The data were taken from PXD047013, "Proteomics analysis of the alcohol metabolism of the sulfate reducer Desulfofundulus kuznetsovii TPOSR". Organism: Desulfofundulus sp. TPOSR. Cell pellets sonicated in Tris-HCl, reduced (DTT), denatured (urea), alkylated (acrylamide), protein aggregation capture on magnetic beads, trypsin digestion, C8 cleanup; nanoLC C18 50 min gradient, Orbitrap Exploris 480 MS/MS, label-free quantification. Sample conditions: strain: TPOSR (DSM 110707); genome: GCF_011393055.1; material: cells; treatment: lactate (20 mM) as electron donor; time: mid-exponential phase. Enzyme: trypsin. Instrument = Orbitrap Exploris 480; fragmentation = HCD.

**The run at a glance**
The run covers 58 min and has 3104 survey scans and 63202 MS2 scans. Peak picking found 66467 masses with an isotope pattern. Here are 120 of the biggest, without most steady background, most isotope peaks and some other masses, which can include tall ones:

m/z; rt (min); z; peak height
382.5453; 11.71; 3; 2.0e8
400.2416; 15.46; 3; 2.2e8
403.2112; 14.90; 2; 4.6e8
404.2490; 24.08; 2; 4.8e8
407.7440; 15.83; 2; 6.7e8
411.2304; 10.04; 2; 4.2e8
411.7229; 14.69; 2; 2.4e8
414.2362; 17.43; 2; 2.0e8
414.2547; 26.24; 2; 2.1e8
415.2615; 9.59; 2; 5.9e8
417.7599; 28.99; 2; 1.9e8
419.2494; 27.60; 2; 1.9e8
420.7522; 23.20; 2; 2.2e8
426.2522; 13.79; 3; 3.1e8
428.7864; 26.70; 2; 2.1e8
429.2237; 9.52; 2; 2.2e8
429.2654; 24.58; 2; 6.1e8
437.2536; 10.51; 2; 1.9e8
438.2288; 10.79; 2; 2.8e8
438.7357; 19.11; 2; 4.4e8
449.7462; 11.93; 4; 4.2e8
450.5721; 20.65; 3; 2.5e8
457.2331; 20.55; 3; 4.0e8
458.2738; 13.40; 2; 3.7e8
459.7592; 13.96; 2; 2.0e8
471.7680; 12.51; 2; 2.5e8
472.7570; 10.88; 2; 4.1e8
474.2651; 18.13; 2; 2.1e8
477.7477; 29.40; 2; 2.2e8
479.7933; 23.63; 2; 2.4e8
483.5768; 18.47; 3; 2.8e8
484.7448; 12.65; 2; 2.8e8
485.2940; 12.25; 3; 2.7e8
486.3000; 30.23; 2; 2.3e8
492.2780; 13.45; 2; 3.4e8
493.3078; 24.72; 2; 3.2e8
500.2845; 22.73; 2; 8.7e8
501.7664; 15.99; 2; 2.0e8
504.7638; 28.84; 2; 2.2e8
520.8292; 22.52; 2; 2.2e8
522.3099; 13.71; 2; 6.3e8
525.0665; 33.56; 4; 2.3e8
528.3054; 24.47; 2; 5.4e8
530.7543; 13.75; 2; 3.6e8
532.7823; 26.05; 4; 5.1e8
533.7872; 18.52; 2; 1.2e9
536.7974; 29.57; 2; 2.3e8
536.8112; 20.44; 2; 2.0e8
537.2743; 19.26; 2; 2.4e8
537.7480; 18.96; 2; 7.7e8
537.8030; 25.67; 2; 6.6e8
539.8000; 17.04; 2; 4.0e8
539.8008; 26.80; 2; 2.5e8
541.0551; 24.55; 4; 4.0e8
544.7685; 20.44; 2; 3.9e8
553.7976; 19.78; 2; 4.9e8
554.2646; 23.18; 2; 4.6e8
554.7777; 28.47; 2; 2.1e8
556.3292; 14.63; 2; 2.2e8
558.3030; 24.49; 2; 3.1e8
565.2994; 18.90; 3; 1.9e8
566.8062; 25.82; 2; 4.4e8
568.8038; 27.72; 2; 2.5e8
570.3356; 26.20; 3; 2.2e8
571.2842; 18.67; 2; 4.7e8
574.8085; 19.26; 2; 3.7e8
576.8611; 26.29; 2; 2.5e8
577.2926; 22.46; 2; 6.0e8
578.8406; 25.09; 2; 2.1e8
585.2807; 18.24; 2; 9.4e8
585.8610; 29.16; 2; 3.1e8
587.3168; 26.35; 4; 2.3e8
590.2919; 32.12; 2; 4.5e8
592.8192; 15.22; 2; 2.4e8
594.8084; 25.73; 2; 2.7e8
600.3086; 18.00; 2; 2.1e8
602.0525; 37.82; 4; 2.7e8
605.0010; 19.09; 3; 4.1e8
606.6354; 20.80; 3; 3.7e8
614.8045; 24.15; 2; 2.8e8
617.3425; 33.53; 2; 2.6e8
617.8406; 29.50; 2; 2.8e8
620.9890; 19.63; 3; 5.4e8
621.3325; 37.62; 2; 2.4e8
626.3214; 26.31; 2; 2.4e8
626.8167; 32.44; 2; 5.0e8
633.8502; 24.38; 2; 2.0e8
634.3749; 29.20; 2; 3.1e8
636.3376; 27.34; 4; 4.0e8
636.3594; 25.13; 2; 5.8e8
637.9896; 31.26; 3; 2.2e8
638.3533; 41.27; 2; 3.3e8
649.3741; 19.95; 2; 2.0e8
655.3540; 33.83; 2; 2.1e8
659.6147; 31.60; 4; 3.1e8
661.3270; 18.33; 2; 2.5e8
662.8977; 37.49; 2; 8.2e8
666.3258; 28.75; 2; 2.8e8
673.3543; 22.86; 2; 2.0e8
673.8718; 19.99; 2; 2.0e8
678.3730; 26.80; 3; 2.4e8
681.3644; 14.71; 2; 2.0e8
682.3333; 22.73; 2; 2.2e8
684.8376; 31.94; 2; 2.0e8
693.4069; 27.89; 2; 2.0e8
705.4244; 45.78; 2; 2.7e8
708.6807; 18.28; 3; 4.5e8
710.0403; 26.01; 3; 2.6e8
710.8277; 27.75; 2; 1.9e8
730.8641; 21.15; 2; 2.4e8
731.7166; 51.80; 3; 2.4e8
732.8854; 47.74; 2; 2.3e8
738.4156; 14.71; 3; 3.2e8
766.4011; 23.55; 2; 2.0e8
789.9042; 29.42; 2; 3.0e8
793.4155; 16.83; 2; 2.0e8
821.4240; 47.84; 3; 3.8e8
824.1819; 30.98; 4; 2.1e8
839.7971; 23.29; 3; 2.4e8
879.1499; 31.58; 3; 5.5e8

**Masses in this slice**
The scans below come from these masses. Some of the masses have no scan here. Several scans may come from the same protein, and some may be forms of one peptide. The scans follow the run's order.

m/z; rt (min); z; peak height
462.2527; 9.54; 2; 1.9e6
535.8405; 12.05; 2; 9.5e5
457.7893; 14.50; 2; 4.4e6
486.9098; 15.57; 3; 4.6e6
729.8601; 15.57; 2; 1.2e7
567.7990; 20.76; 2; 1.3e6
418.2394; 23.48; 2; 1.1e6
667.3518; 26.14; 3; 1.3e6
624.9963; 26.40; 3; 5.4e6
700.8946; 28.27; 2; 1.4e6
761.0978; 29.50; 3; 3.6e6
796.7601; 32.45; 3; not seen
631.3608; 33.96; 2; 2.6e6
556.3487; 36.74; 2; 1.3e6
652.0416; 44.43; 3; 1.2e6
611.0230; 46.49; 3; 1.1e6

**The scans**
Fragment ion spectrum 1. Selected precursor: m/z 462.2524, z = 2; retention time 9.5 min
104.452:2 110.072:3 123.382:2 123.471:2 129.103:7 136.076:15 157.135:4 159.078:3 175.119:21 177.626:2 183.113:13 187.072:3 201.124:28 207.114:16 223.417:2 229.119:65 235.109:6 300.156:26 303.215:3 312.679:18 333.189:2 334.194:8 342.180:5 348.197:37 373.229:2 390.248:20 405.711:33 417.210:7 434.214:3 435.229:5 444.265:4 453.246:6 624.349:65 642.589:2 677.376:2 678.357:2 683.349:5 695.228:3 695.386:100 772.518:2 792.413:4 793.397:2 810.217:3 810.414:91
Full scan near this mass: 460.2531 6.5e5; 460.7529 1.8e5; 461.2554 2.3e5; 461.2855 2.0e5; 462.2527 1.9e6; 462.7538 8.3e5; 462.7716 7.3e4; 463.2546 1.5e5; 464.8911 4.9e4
Fragment matches: 136.08 = Y immonium, 159.08 = AS internal, 175.12 = y1, 187.07 = DA internal, 201.12 = a2, 207.11 = AY-CO internal, 229.12 = b2, 235.11 = AY internal, 300.16 = b3, 303.22 = y2, 312.68 = y5++, 348.20 = y6++, 390.25 = y3, 405.71 = y7++, 453.25 = precursor-H2O++, 624.35 = y5, 677.38 = y6-H2O, 678.36 = y6-NH3, 695.39 = y6, 810.41 = y7
Peptide candidates: {"LDAYASKR": "99%"}

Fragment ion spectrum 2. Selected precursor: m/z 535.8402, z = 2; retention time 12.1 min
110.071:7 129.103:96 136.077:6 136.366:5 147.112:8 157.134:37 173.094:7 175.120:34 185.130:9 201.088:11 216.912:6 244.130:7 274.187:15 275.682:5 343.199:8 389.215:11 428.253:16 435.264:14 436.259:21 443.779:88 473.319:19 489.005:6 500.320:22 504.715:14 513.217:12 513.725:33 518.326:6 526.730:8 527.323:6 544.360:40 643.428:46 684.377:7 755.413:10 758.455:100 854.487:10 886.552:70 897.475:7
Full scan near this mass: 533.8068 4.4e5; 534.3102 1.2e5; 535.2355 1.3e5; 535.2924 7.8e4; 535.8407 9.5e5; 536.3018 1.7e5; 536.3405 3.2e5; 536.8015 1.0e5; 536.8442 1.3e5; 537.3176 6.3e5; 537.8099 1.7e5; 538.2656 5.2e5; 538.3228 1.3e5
Fragment matches: 157.13 = a2, 175.12 = y1, 185.13 = b2, 244.13 = KD internal, 343.20 = KDV internal, 428.25 = b4, 435.26 = y8-NH3++, 443.78 = y8++, 473.32 = y4, 500.32 = y9++, 527.32 = b5, 544.36 = y5, 643.43 = y6, 758.46 = y7, 886.55 = y8
Peptide candidates: {"AIKDVAGIKR": "99%"}

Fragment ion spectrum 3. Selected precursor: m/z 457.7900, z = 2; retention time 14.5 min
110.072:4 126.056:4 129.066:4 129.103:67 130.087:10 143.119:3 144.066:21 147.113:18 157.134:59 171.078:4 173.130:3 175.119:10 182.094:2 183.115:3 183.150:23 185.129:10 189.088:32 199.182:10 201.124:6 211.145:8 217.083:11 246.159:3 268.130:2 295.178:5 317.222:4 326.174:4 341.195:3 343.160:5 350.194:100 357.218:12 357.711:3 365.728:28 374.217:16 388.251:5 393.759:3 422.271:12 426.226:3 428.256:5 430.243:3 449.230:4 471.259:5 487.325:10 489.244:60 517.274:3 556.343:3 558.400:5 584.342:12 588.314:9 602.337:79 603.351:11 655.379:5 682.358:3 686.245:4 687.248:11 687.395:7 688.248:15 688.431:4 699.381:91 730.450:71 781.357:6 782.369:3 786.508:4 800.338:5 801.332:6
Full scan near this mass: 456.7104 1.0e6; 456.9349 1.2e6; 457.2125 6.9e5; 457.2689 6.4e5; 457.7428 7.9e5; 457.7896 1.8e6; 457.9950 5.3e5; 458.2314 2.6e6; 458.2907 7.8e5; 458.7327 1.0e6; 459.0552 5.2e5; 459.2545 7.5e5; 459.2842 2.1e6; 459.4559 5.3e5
Against scan 2, this peptide measures about 156.10 Da lighter. Recurring here: that scan's b2 and b4. Moved by the same mass, divided by the ion's charge: that scan's y4 to 317.22 (y3 here), y5 to 388.25 (y4 here), y6 to 487.33 (y5 here), y8 to 730.45 (y7 here), y8++ to 365.73 (y7++ here).
Fragment matches: 129.10 = y1-H2O, 130.09 = y1-NH3, 147.11 = y1, 157.13 = a2, 185.13 = b2, 317.22 = y3, 357.22 = y7-NH3++, 365.73 = y7++, 388.25 = y4, 422.27 = y8++, 428.26 = b4, 487.33 = y5, 584.34 = y6-H2O, 655.38 = b7, 730.45 = y7
Peptide candidates: {"AIKDVAGIK": "99%"}

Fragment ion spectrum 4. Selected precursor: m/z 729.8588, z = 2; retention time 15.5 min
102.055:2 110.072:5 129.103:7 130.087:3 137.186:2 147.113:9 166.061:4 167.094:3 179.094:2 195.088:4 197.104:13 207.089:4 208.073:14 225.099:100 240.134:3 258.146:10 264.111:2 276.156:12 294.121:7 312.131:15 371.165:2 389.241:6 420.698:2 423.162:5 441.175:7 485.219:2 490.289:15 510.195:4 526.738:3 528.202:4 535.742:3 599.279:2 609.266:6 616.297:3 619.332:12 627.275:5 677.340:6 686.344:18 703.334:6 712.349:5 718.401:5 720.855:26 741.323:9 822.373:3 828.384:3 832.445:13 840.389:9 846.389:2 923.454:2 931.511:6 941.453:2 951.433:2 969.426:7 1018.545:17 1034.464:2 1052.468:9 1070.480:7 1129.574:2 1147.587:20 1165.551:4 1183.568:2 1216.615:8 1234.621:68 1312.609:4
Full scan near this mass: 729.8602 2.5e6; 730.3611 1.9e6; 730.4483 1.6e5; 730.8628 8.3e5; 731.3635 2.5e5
Fragment matches: 102.06 = E immonium, 110.07 = H immonium, 129.10 = y1-H2O, 130.09 = y1-NH3, 147.11 = y1, 197.10 = a2, 207.09 = b2-H2O, 225.10 = b2, 258.15 = y2-H2O, 276.16 = y2, 294.12 = b3-H2O, 312.13 = b3, 371.17 = b7++, 389.24 = y3, 420.70 = b8++, 423.16 = b4-H2O, 441.18 = b4, 485.22 = b9++, 490.29 = y4, 510.20 = b5-H2O, 526.74 = b10-H2O++, 528.20 = b5, 535.74 = b10++, 599.28 = a6, 609.27 = b6-H2O, 619.33 = y5, 627.28 = b6, 677.34 = y12-H2O++, 686.34 = y12++, 718.40 = y6, 720.86 = precursor-H2O++, 741.32 = b7, 822.37 = b8-H2O, 832.45 = y7, 840.39 = b8, 931.51 = y8, 969.43 = b9, 1018.55 = y9, 1052.47 = b10-H2O, 1070.48 = b10, 1129.57 = y10-H2O, 1147.59 = y10, 1165.55 = b11-H2O, 1183.57 = b11, 1216.62 = y11-H2O, 1234.62 = y11, 1312.61 = b12
Peptide candidates: {"SHSESVNVETIEK": "99%"}

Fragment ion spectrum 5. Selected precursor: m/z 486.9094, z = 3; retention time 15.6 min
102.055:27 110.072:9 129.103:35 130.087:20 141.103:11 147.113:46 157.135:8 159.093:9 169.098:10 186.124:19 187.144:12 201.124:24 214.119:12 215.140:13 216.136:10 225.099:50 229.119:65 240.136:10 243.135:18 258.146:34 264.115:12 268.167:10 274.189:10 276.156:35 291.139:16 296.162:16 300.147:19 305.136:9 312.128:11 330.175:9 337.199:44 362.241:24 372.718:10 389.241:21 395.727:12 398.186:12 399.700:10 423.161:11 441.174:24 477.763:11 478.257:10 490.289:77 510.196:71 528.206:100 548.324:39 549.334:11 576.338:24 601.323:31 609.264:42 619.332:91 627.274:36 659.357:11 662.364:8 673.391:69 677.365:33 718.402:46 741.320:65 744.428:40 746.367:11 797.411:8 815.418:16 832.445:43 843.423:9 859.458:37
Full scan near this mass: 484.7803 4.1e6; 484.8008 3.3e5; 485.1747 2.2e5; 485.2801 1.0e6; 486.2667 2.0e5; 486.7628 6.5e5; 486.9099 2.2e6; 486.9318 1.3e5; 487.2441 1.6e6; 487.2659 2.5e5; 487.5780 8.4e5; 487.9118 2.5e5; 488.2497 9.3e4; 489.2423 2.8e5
The same neutral mass as scan 4, in a different charge state and at about the same time. Recurring here: scan 4's b7, y1, y2, y3, y4, y5, y6 and y7.
Fragment matches: 102.06 = E immonium, 110.07 = H immonium, 129.10 = y1-H2O, 130.09 = y1-NH3, 147.11 = y1, 186.12 = VN-CO internal, 187.14 = TI-CO internal, 201.12 = VE-CO internal, 214.12 = VN internal, 215.14 = TI internal, 225.10 = b2, 229.12 = VE internal, 243.14 = IE internal, 258.15 = y2-H2O, 276.16 = y2, 305.14 = b6-H2O++, 312.13 = b3, 389.24 = y3, 423.16 = b4-H2O, 441.17 = b4, 490.29 = y4, 510.20 = b5-H2O, 528.21 = b5, 601.32 = y5-H2O, 609.26 = b6-H2O, 619.33 = y5, 627.27 = b6, 718.40 = y6, 741.32 = b7, 815.42 = y7-NH3, 832.45 = y7
Peptide candidates: {"SHSESVNVETIEK": "99%"}

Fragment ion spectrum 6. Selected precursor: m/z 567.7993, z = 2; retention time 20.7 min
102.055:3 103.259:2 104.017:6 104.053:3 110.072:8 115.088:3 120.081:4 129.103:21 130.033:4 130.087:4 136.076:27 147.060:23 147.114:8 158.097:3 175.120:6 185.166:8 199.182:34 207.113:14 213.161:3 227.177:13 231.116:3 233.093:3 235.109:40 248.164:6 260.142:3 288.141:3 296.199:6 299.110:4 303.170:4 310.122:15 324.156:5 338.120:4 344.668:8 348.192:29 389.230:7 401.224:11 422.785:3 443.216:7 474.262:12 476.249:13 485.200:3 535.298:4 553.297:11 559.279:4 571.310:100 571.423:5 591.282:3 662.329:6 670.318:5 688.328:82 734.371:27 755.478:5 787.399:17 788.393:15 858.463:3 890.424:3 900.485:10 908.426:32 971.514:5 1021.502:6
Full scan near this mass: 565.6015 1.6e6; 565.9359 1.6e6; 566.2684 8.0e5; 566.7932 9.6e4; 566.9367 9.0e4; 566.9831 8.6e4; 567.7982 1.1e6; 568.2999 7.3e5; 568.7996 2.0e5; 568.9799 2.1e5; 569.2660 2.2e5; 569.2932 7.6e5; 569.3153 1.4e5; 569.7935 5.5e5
Fragment matches: 129.10 = y1-H2O, 130.09 = y1-NH3, 136.08 = Y immonium, 147.11 = y1, 207.11 = a2, 235.11 = b2, 344.67 = y8++, 348.19 = b3, 476.25 = y6, 485.20 = PDSGGA internal, 559.28 = precursor-NH3++, 591.28 = y7, 670.32 = y8-H2O, 688.33 = y8, 787.40 = y9, 900.49 = y10, 971.51 = y11
Peptide candidates: {"YALVPDSGGAGK": "90%"}

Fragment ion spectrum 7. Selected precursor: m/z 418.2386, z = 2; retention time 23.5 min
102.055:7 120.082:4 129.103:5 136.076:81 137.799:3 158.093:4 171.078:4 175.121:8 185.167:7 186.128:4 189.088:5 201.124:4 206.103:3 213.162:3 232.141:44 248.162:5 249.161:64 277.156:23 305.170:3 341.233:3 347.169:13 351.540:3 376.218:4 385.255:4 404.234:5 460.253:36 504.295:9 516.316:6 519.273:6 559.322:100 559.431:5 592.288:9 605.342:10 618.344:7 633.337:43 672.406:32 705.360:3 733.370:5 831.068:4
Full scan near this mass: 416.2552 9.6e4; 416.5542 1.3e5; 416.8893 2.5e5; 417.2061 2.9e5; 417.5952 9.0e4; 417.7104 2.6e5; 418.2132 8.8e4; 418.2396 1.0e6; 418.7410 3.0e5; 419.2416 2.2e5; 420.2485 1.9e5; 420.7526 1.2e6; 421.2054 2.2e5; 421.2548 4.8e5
Fragment matches: 136.08 = Y immonium, 158.09 = y1-NH3, 175.12 = y1, 185.17 = LV-CO internal, 213.16 = LV internal, 232.14 = y2, 249.16 = a2, 277.16 = b2, 347.17 = y3, 460.25 = y4, 559.32 = y5, 672.41 = y6
Peptide candidates: {"YLVLDGR": "99%"}

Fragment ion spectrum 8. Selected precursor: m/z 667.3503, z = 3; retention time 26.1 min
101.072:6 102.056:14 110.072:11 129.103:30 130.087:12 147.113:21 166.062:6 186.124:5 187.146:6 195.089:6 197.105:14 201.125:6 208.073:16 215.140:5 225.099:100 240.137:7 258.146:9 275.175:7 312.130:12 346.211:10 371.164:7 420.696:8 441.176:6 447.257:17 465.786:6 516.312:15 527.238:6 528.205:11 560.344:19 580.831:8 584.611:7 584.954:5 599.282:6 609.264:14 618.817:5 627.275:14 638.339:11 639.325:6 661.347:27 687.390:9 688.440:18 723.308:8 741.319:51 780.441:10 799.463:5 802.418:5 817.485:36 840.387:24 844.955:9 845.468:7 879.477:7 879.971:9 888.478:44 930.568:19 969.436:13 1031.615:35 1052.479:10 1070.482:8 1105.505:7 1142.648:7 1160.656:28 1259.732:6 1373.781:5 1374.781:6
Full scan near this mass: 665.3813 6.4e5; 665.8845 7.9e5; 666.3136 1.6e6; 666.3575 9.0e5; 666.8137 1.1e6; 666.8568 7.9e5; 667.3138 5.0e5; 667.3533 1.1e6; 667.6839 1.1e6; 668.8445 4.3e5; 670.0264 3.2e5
Relative to scan 5, the neutral mass is about 541.32 Da heavier. Shared peaks include that scan's b2, b3, b4, b5, b6, b7 and y1. Moved by the same mass: scan 5's y2 to 817.49 (y7 here), y3 to 930.57 (y8 here), y4 to 1031.62 (y9 here), y5 to 1160.66 (y10 here), y6 to 1259.73 (y11 here).
Fragment matches: 101.07 = Q immonium, 102.06 = E immonium, 110.07 = H immonium, 129.10 = y1-H2O, 130.09 = y1-NH3, 147.11 = y1, 187.15 = TI-CO internal, 197.11 = a2, 215.14 = TI internal, 225.10 = b2, 258.15 = y2-NH3, 275.18 = y2, 312.13 = b3, 346.21 = y3, 371.16 = b7++, 420.70 = b8++, 441.18 = b4, 447.26 = y4, 465.79 = y8++, 516.31 = y9++, 527.24 = b10-NH3++, 528.21 = b5, 560.34 = y5, 580.83 = y10++, 599.28 = a6, 609.26 = b6-H2O, 627.28 = b6, 638.34 = y17+++, 661.35 = precursor-H2O+++, 687.39 = y12++, 688.44 = y6, 723.31 = b7-H2O, 741.32 = b7, 780.44 = y14++, 799.46 = y7-H2O, 817.49 = y7, 840.39 = b8, 844.96 = y15++, 879.48 = y16-H2O++, 879.97 = y16-NH3++, 888.48 = y16++, 930.57 = y8, 969.44 = b9, 1031.62 = y9, 1052.48 = b10-H2O, 1070.48 = b10, 1142.65 = y10-H2O, 1160.66 = y10, 1259.73 = y11, 1373.78 = y12, 1374.78 = y12 isotope
Peptide candidates: {"SHSESVNVETIEKLTAQK": "99%"}

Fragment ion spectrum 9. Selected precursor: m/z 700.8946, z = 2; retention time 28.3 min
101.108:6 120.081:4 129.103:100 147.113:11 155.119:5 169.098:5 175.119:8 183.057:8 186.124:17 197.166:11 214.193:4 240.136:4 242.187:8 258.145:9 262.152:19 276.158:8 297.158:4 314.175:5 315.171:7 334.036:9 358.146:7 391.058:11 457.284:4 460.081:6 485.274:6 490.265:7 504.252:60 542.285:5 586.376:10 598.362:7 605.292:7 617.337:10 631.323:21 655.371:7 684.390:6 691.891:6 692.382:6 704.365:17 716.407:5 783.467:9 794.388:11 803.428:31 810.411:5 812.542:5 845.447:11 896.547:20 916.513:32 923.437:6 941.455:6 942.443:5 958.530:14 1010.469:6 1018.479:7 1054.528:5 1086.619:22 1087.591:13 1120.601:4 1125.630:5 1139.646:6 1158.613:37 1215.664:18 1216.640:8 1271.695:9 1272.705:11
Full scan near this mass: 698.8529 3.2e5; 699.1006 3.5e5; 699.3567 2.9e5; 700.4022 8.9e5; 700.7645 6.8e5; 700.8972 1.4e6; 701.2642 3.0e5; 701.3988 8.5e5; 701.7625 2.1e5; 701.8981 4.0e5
Fragment matches: 101.11 = K immonium, 169.10 = b2-NH3, 175.12 = y1, 186.12 = b2, 262.15 = y2, 297.16 = b3-H2O, 315.17 = b3, 485.27 = b5, 490.27 = y4, 598.36 = b6, 605.29 = y5, 691.89 = precursor-H2O++, 692.38 = precursor-NH3++, 704.37 = y6, 803.43 = y7, 916.51 = y8, 1086.62 = y10, 1139.65 = b11, 1215.66 = y11
Peptide candidates: {"GKEGLLVVDLDSR": "99%"}

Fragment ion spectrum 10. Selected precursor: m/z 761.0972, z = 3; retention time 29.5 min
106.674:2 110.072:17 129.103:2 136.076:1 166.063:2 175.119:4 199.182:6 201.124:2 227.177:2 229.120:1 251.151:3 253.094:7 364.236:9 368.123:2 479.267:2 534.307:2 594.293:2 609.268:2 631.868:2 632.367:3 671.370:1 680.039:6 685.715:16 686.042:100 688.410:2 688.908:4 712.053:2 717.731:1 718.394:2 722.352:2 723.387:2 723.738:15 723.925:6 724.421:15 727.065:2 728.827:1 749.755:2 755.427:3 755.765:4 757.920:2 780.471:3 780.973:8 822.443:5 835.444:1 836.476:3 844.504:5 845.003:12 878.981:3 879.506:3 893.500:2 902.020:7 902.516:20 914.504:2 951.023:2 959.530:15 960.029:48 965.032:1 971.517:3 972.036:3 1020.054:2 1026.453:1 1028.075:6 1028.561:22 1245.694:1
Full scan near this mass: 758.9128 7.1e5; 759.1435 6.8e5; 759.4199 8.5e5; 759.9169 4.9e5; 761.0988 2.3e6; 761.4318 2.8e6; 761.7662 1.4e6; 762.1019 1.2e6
Fragment matches: 110.07 = H immonium, 136.08 = Y immonium, 175.12 = y1, 199.18 = a2, 227.18 = b2, 364.24 = b3, 368.12 = HDD internal, 479.27 = b4, 534.31 = y4, 594.29 = b5, 631.87 = y11++, 632.37 = y11++ isotope, 688.41 = y12++, 722.35 = b6, 723.93 = y13++, 755.43 = precursor-NH3+++, 755.77 = precursor-NH3+++ isotope, 780.47 = y14++, 835.44 = b7, 844.50 = y15++, 893.50 = y16-NH3++, 902.02 = y16++, 914.50 = b17-NH3++, 951.02 = y17-NH3++, 959.53 = y17++, 1245.69 = y11-NH3
Peptide candidates: {"ILHDDQLAITATTVRVPVYR": "99%"}

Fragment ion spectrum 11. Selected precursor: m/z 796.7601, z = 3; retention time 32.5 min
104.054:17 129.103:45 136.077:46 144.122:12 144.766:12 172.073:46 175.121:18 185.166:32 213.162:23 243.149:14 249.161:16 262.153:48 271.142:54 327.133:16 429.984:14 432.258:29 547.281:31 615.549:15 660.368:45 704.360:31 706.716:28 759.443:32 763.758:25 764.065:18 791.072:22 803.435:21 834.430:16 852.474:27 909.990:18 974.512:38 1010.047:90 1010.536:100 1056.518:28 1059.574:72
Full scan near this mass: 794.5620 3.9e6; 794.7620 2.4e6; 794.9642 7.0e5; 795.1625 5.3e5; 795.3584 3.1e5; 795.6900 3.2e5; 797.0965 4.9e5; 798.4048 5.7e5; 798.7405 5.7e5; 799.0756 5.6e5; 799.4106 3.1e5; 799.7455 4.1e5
Against scan 9, the neutral mass is about 987.48 Da heavier. Shared peaks include that scan's y1, y2, y6 and y7.
Fragment matches: 172.07 = b2, 175.12 = y1, 185.17 = LV-CO internal, 213.16 = LV internal, 243.15 = a3, 262.15 = y2, 271.14 = b3, 704.36 = y6, 706.72 = y19+++, 791.07 = precursor-NH3+++, 803.44 = y7, 834.43 = b16-NH3++, 852.47 = y15++, 909.99 = y16++, 974.51 = y17++, 1010.05 = y18++, 1059.57 = y19++
Peptide candidates: {"GNVVAEDFRGKEGLLVVDLDSR": "90%"}

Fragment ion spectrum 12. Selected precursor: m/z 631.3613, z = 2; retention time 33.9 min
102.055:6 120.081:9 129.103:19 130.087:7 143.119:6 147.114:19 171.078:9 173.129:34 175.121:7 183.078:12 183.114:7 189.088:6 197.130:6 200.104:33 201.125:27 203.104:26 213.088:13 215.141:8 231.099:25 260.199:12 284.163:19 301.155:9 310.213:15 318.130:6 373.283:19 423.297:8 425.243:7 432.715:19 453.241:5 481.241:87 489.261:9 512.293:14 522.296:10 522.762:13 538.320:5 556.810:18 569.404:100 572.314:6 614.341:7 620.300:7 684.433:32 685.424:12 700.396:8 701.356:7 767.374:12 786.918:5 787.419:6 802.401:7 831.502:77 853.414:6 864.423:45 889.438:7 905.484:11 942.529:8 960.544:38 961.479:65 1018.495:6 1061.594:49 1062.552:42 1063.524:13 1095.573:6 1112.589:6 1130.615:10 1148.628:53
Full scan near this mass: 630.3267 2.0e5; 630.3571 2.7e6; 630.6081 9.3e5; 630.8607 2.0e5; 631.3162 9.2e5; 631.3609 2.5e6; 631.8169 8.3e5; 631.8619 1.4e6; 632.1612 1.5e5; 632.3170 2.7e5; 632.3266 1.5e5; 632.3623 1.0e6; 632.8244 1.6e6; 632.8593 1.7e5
Fragment matches: 102.06 = E immonium, 120.08 = F immonium, 129.10 = y1-H2O, 130.09 = y1-NH3, 147.11 = y1, 171.08 = ST-H2O internal, 173.13 = a2, 183.11 = b2-H2O, 189.09 = ST internal, 197.13 = PV internal, 201.13 = b2, 203.10 = TE-CO internal, 213.09 = DP internal, 231.10 = TE internal, 260.20 = y2, 284.16 = b3-H2O, 310.21 = PVL internal, 318.13 = STE internal, 373.28 = y3, 423.30 = PVLL internal, 425.24 = DPVL internal, 522.30 = y9-H2O++, 569.40 = y5, 684.43 = y6, 831.50 = y7, 889.44 = b8, 942.53 = y8-H2O, 960.54 = y8, 1061.59 = y9, 1130.62 = y10-H2O, 1148.63 = y10
Peptide candidates: {"ISTEFDPVLLK": "99%"}
Likely co-fragmented peptide: AQTPPFMAGWR (2+), giving 175.12 = y1, 200.10 = b2, 301.16 = b3, 489.26 = y4, 620.30 = y5, 767.37 = y6, 864.42 = y7, 961.48 = y8

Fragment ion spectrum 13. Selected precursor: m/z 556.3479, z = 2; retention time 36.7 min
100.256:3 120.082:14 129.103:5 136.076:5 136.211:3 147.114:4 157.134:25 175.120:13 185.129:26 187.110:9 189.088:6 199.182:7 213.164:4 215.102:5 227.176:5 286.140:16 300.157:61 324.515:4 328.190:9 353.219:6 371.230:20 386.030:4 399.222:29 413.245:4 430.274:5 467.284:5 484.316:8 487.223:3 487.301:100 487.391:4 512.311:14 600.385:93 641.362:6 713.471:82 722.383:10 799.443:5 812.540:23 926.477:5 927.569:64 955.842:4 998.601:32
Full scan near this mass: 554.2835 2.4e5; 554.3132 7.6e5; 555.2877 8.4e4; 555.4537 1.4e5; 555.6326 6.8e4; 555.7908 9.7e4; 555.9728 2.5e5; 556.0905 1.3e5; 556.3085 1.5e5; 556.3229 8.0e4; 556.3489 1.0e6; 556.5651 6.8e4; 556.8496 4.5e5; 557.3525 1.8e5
Fragment matches: 157.13 = a2, 175.12 = y1, 185.13 = b2, 187.11 = DV-CO internal, 199.18 = LL-CO internal, 215.10 = DV internal, 227.18 = LL internal, 286.14 = ADV internal, 300.16 = b3, 328.19 = DVL internal, 371.23 = a4, 399.22 = b4, 430.27 = y4, 484.32 = a5, 487.30 = y5, 512.31 = b5, 600.39 = y6, 713.47 = y7, 812.54 = y8, 927.57 = y9, 998.60 = y10
Peptide candidates: {"IADVLLGALAR": "99%"}

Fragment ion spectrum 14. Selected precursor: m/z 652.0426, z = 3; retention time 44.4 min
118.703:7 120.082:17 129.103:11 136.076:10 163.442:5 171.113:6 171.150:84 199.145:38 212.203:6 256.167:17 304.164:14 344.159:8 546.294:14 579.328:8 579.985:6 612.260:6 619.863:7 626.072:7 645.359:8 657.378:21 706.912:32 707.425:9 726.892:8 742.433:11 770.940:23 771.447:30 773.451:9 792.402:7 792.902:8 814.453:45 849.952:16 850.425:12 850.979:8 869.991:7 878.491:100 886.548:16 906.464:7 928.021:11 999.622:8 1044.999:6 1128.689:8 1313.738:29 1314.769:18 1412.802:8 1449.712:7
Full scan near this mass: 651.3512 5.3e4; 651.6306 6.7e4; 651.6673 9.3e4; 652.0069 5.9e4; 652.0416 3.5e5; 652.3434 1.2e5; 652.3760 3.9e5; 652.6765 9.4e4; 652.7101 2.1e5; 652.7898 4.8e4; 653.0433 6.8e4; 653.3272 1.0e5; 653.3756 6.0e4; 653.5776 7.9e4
Fragment matches: 171.11 = AV internal, 171.15 = a2, 199.15 = b2, 256.17 = b3, 304.16 = y2, 546.29 = y4, 619.86 = y10-H2O++, 645.36 = y5, 657.38 = y11++, 706.91 = y12++, 742.43 = y13++, 770.94 = y14++, 771.45 = y14++ isotope, 773.45 = y6, 814.45 = y15++, 878.49 = y17++, 886.55 = y7, 928.02 = y18++, 999.62 = y8, 1313.74 = y11, 1412.80 = y12
Peptide candidates: {"VVGASGAVGQEILKVLEER": "99%"}

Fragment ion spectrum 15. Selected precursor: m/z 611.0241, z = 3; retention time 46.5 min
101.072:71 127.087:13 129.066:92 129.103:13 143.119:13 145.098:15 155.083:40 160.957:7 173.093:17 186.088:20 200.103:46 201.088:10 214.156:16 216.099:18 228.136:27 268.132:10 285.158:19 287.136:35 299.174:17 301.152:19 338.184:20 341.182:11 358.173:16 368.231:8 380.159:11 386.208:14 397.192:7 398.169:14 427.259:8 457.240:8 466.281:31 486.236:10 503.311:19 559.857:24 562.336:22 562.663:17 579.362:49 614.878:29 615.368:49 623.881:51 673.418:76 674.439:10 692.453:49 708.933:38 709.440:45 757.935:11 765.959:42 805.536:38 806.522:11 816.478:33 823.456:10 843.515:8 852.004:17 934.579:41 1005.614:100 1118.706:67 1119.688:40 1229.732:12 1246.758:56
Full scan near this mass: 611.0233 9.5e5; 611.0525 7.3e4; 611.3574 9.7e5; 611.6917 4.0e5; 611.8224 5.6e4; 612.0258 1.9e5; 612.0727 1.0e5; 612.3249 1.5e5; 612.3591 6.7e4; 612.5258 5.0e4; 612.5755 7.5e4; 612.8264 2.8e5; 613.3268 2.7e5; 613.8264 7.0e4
Fragment matches: 101.07 = a2, 129.07 = b2, 145.10 = AT-CO internal, 155.08 = AT-H2O internal, 173.09 = AT internal, 186.09 = NA internal, 200.10 = b3, 201.09 = AE internal, 216.10 = TN internal, 228.14 = VQ internal, 285.16 = NAV internal, 287.14 = ATN internal, 299.17 = AVQ internal, 301.15 = b4, 338.18 = y2, 358.17 = AATN internal, 386.21 = TNAV internal, 397.19 = b5-H2O, 398.17 = b5-NH3, 427.26 = IAEL internal, 466.28 = y3, 486.24 = b6, 503.31 = y8++, 559.86 = y9++, 562.34 = y4-NH3, 579.36 = y4, 614.88 = y10-H2O++, 615.37 = y10-NH3++, 623.88 = y10++, 673.42 = y11++, 692.45 = y5, 708.93 = y12++, 709.44 = y12++ isotope, 765.96 = y13++, 805.54 = y6, 816.48 = y14++, 852.00 = y15++, 934.58 = y7, 1005.61 = y8, 1118.71 = y9, 1229.73 = y10-NH3, 1246.76 = y10
Peptide candidates: {"GAATNAVQIAELLIKYR": "99%"}

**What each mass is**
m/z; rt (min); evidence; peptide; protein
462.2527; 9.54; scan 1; LDAYASKR; Uncharacterized protein family (UPF0175) (A0A1M6JJN1)
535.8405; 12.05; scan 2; AIKDVAGIKR; asd
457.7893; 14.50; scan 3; AIKDVAGIK; asd
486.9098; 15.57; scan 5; SHSESVNVETIEK; asd
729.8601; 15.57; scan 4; SHSESVNVETIEK; asd
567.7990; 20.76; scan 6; YALVPDSGGAGK; N-methylhydantoinase B (A0A1M6BBF4)
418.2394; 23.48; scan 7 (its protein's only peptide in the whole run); YLVLDGR; tmk (rests on one peptide)
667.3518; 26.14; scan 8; SHSESVNVETIEKLTAQK; asd
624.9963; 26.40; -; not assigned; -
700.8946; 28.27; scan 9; GKEGLLVVDLDSR; Predicted amidohydrolase (A0A1M6J4A2)
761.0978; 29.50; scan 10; ILHDDQLAITATTVRVPVYR; asd
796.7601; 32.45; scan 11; GNVVAEDFRGKEGLLVVDLDSR; Predicted amidohydrolase (A0A1M6J4A2)
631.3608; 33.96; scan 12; ISTEFDPVLLK; Uncharacterized protein family (UPF0175) (A0A1M6JJN1)
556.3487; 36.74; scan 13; IADVLLGALAR; N-methylhydantoinase B (A0A1M6BBF4)
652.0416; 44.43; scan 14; VVGASGAVGQEILKVLEER; asd
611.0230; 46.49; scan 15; GAATNAVQIAELLIKYR; asd

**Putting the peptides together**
- Scans 1 and 12: 2 peptides of Uncharacterized protein family (UPF0175) (SAMN02745219_02624, A0A1M6JJN1, Desulfofundulus thermosubterraneus). These scans cover residues 7-17 and 19-26 of its 109 residues.
- Scans 2, 3, 4, 5, 8, 10, 14 and 15: 7 peptides of Aspartate-semialdehyde dehydrogenase (asd, A0A1M6B6U7, Desulfofundulus thermosubterraneus). These scans cover residues 6-24, 137-146, 218-255 and 316-332 of its 338 residues.
- Scans 6 and 13: 2 peptides of N-methylhydantoinase B (SAMN02745219_00377, A0A1M6BBF4, Desulfofundulus thermosubterraneus). These scans cover residues 345-355 and 433-444 of its 609 residues.
- Scans 9 and 11: 2 peptides of Predicted amidohydrolase (SAMN02745219_02500, A0A1M6J4A2, Desulfofundulus thermosubterraneus). These scans cover residues 222-243 of its 280 residues.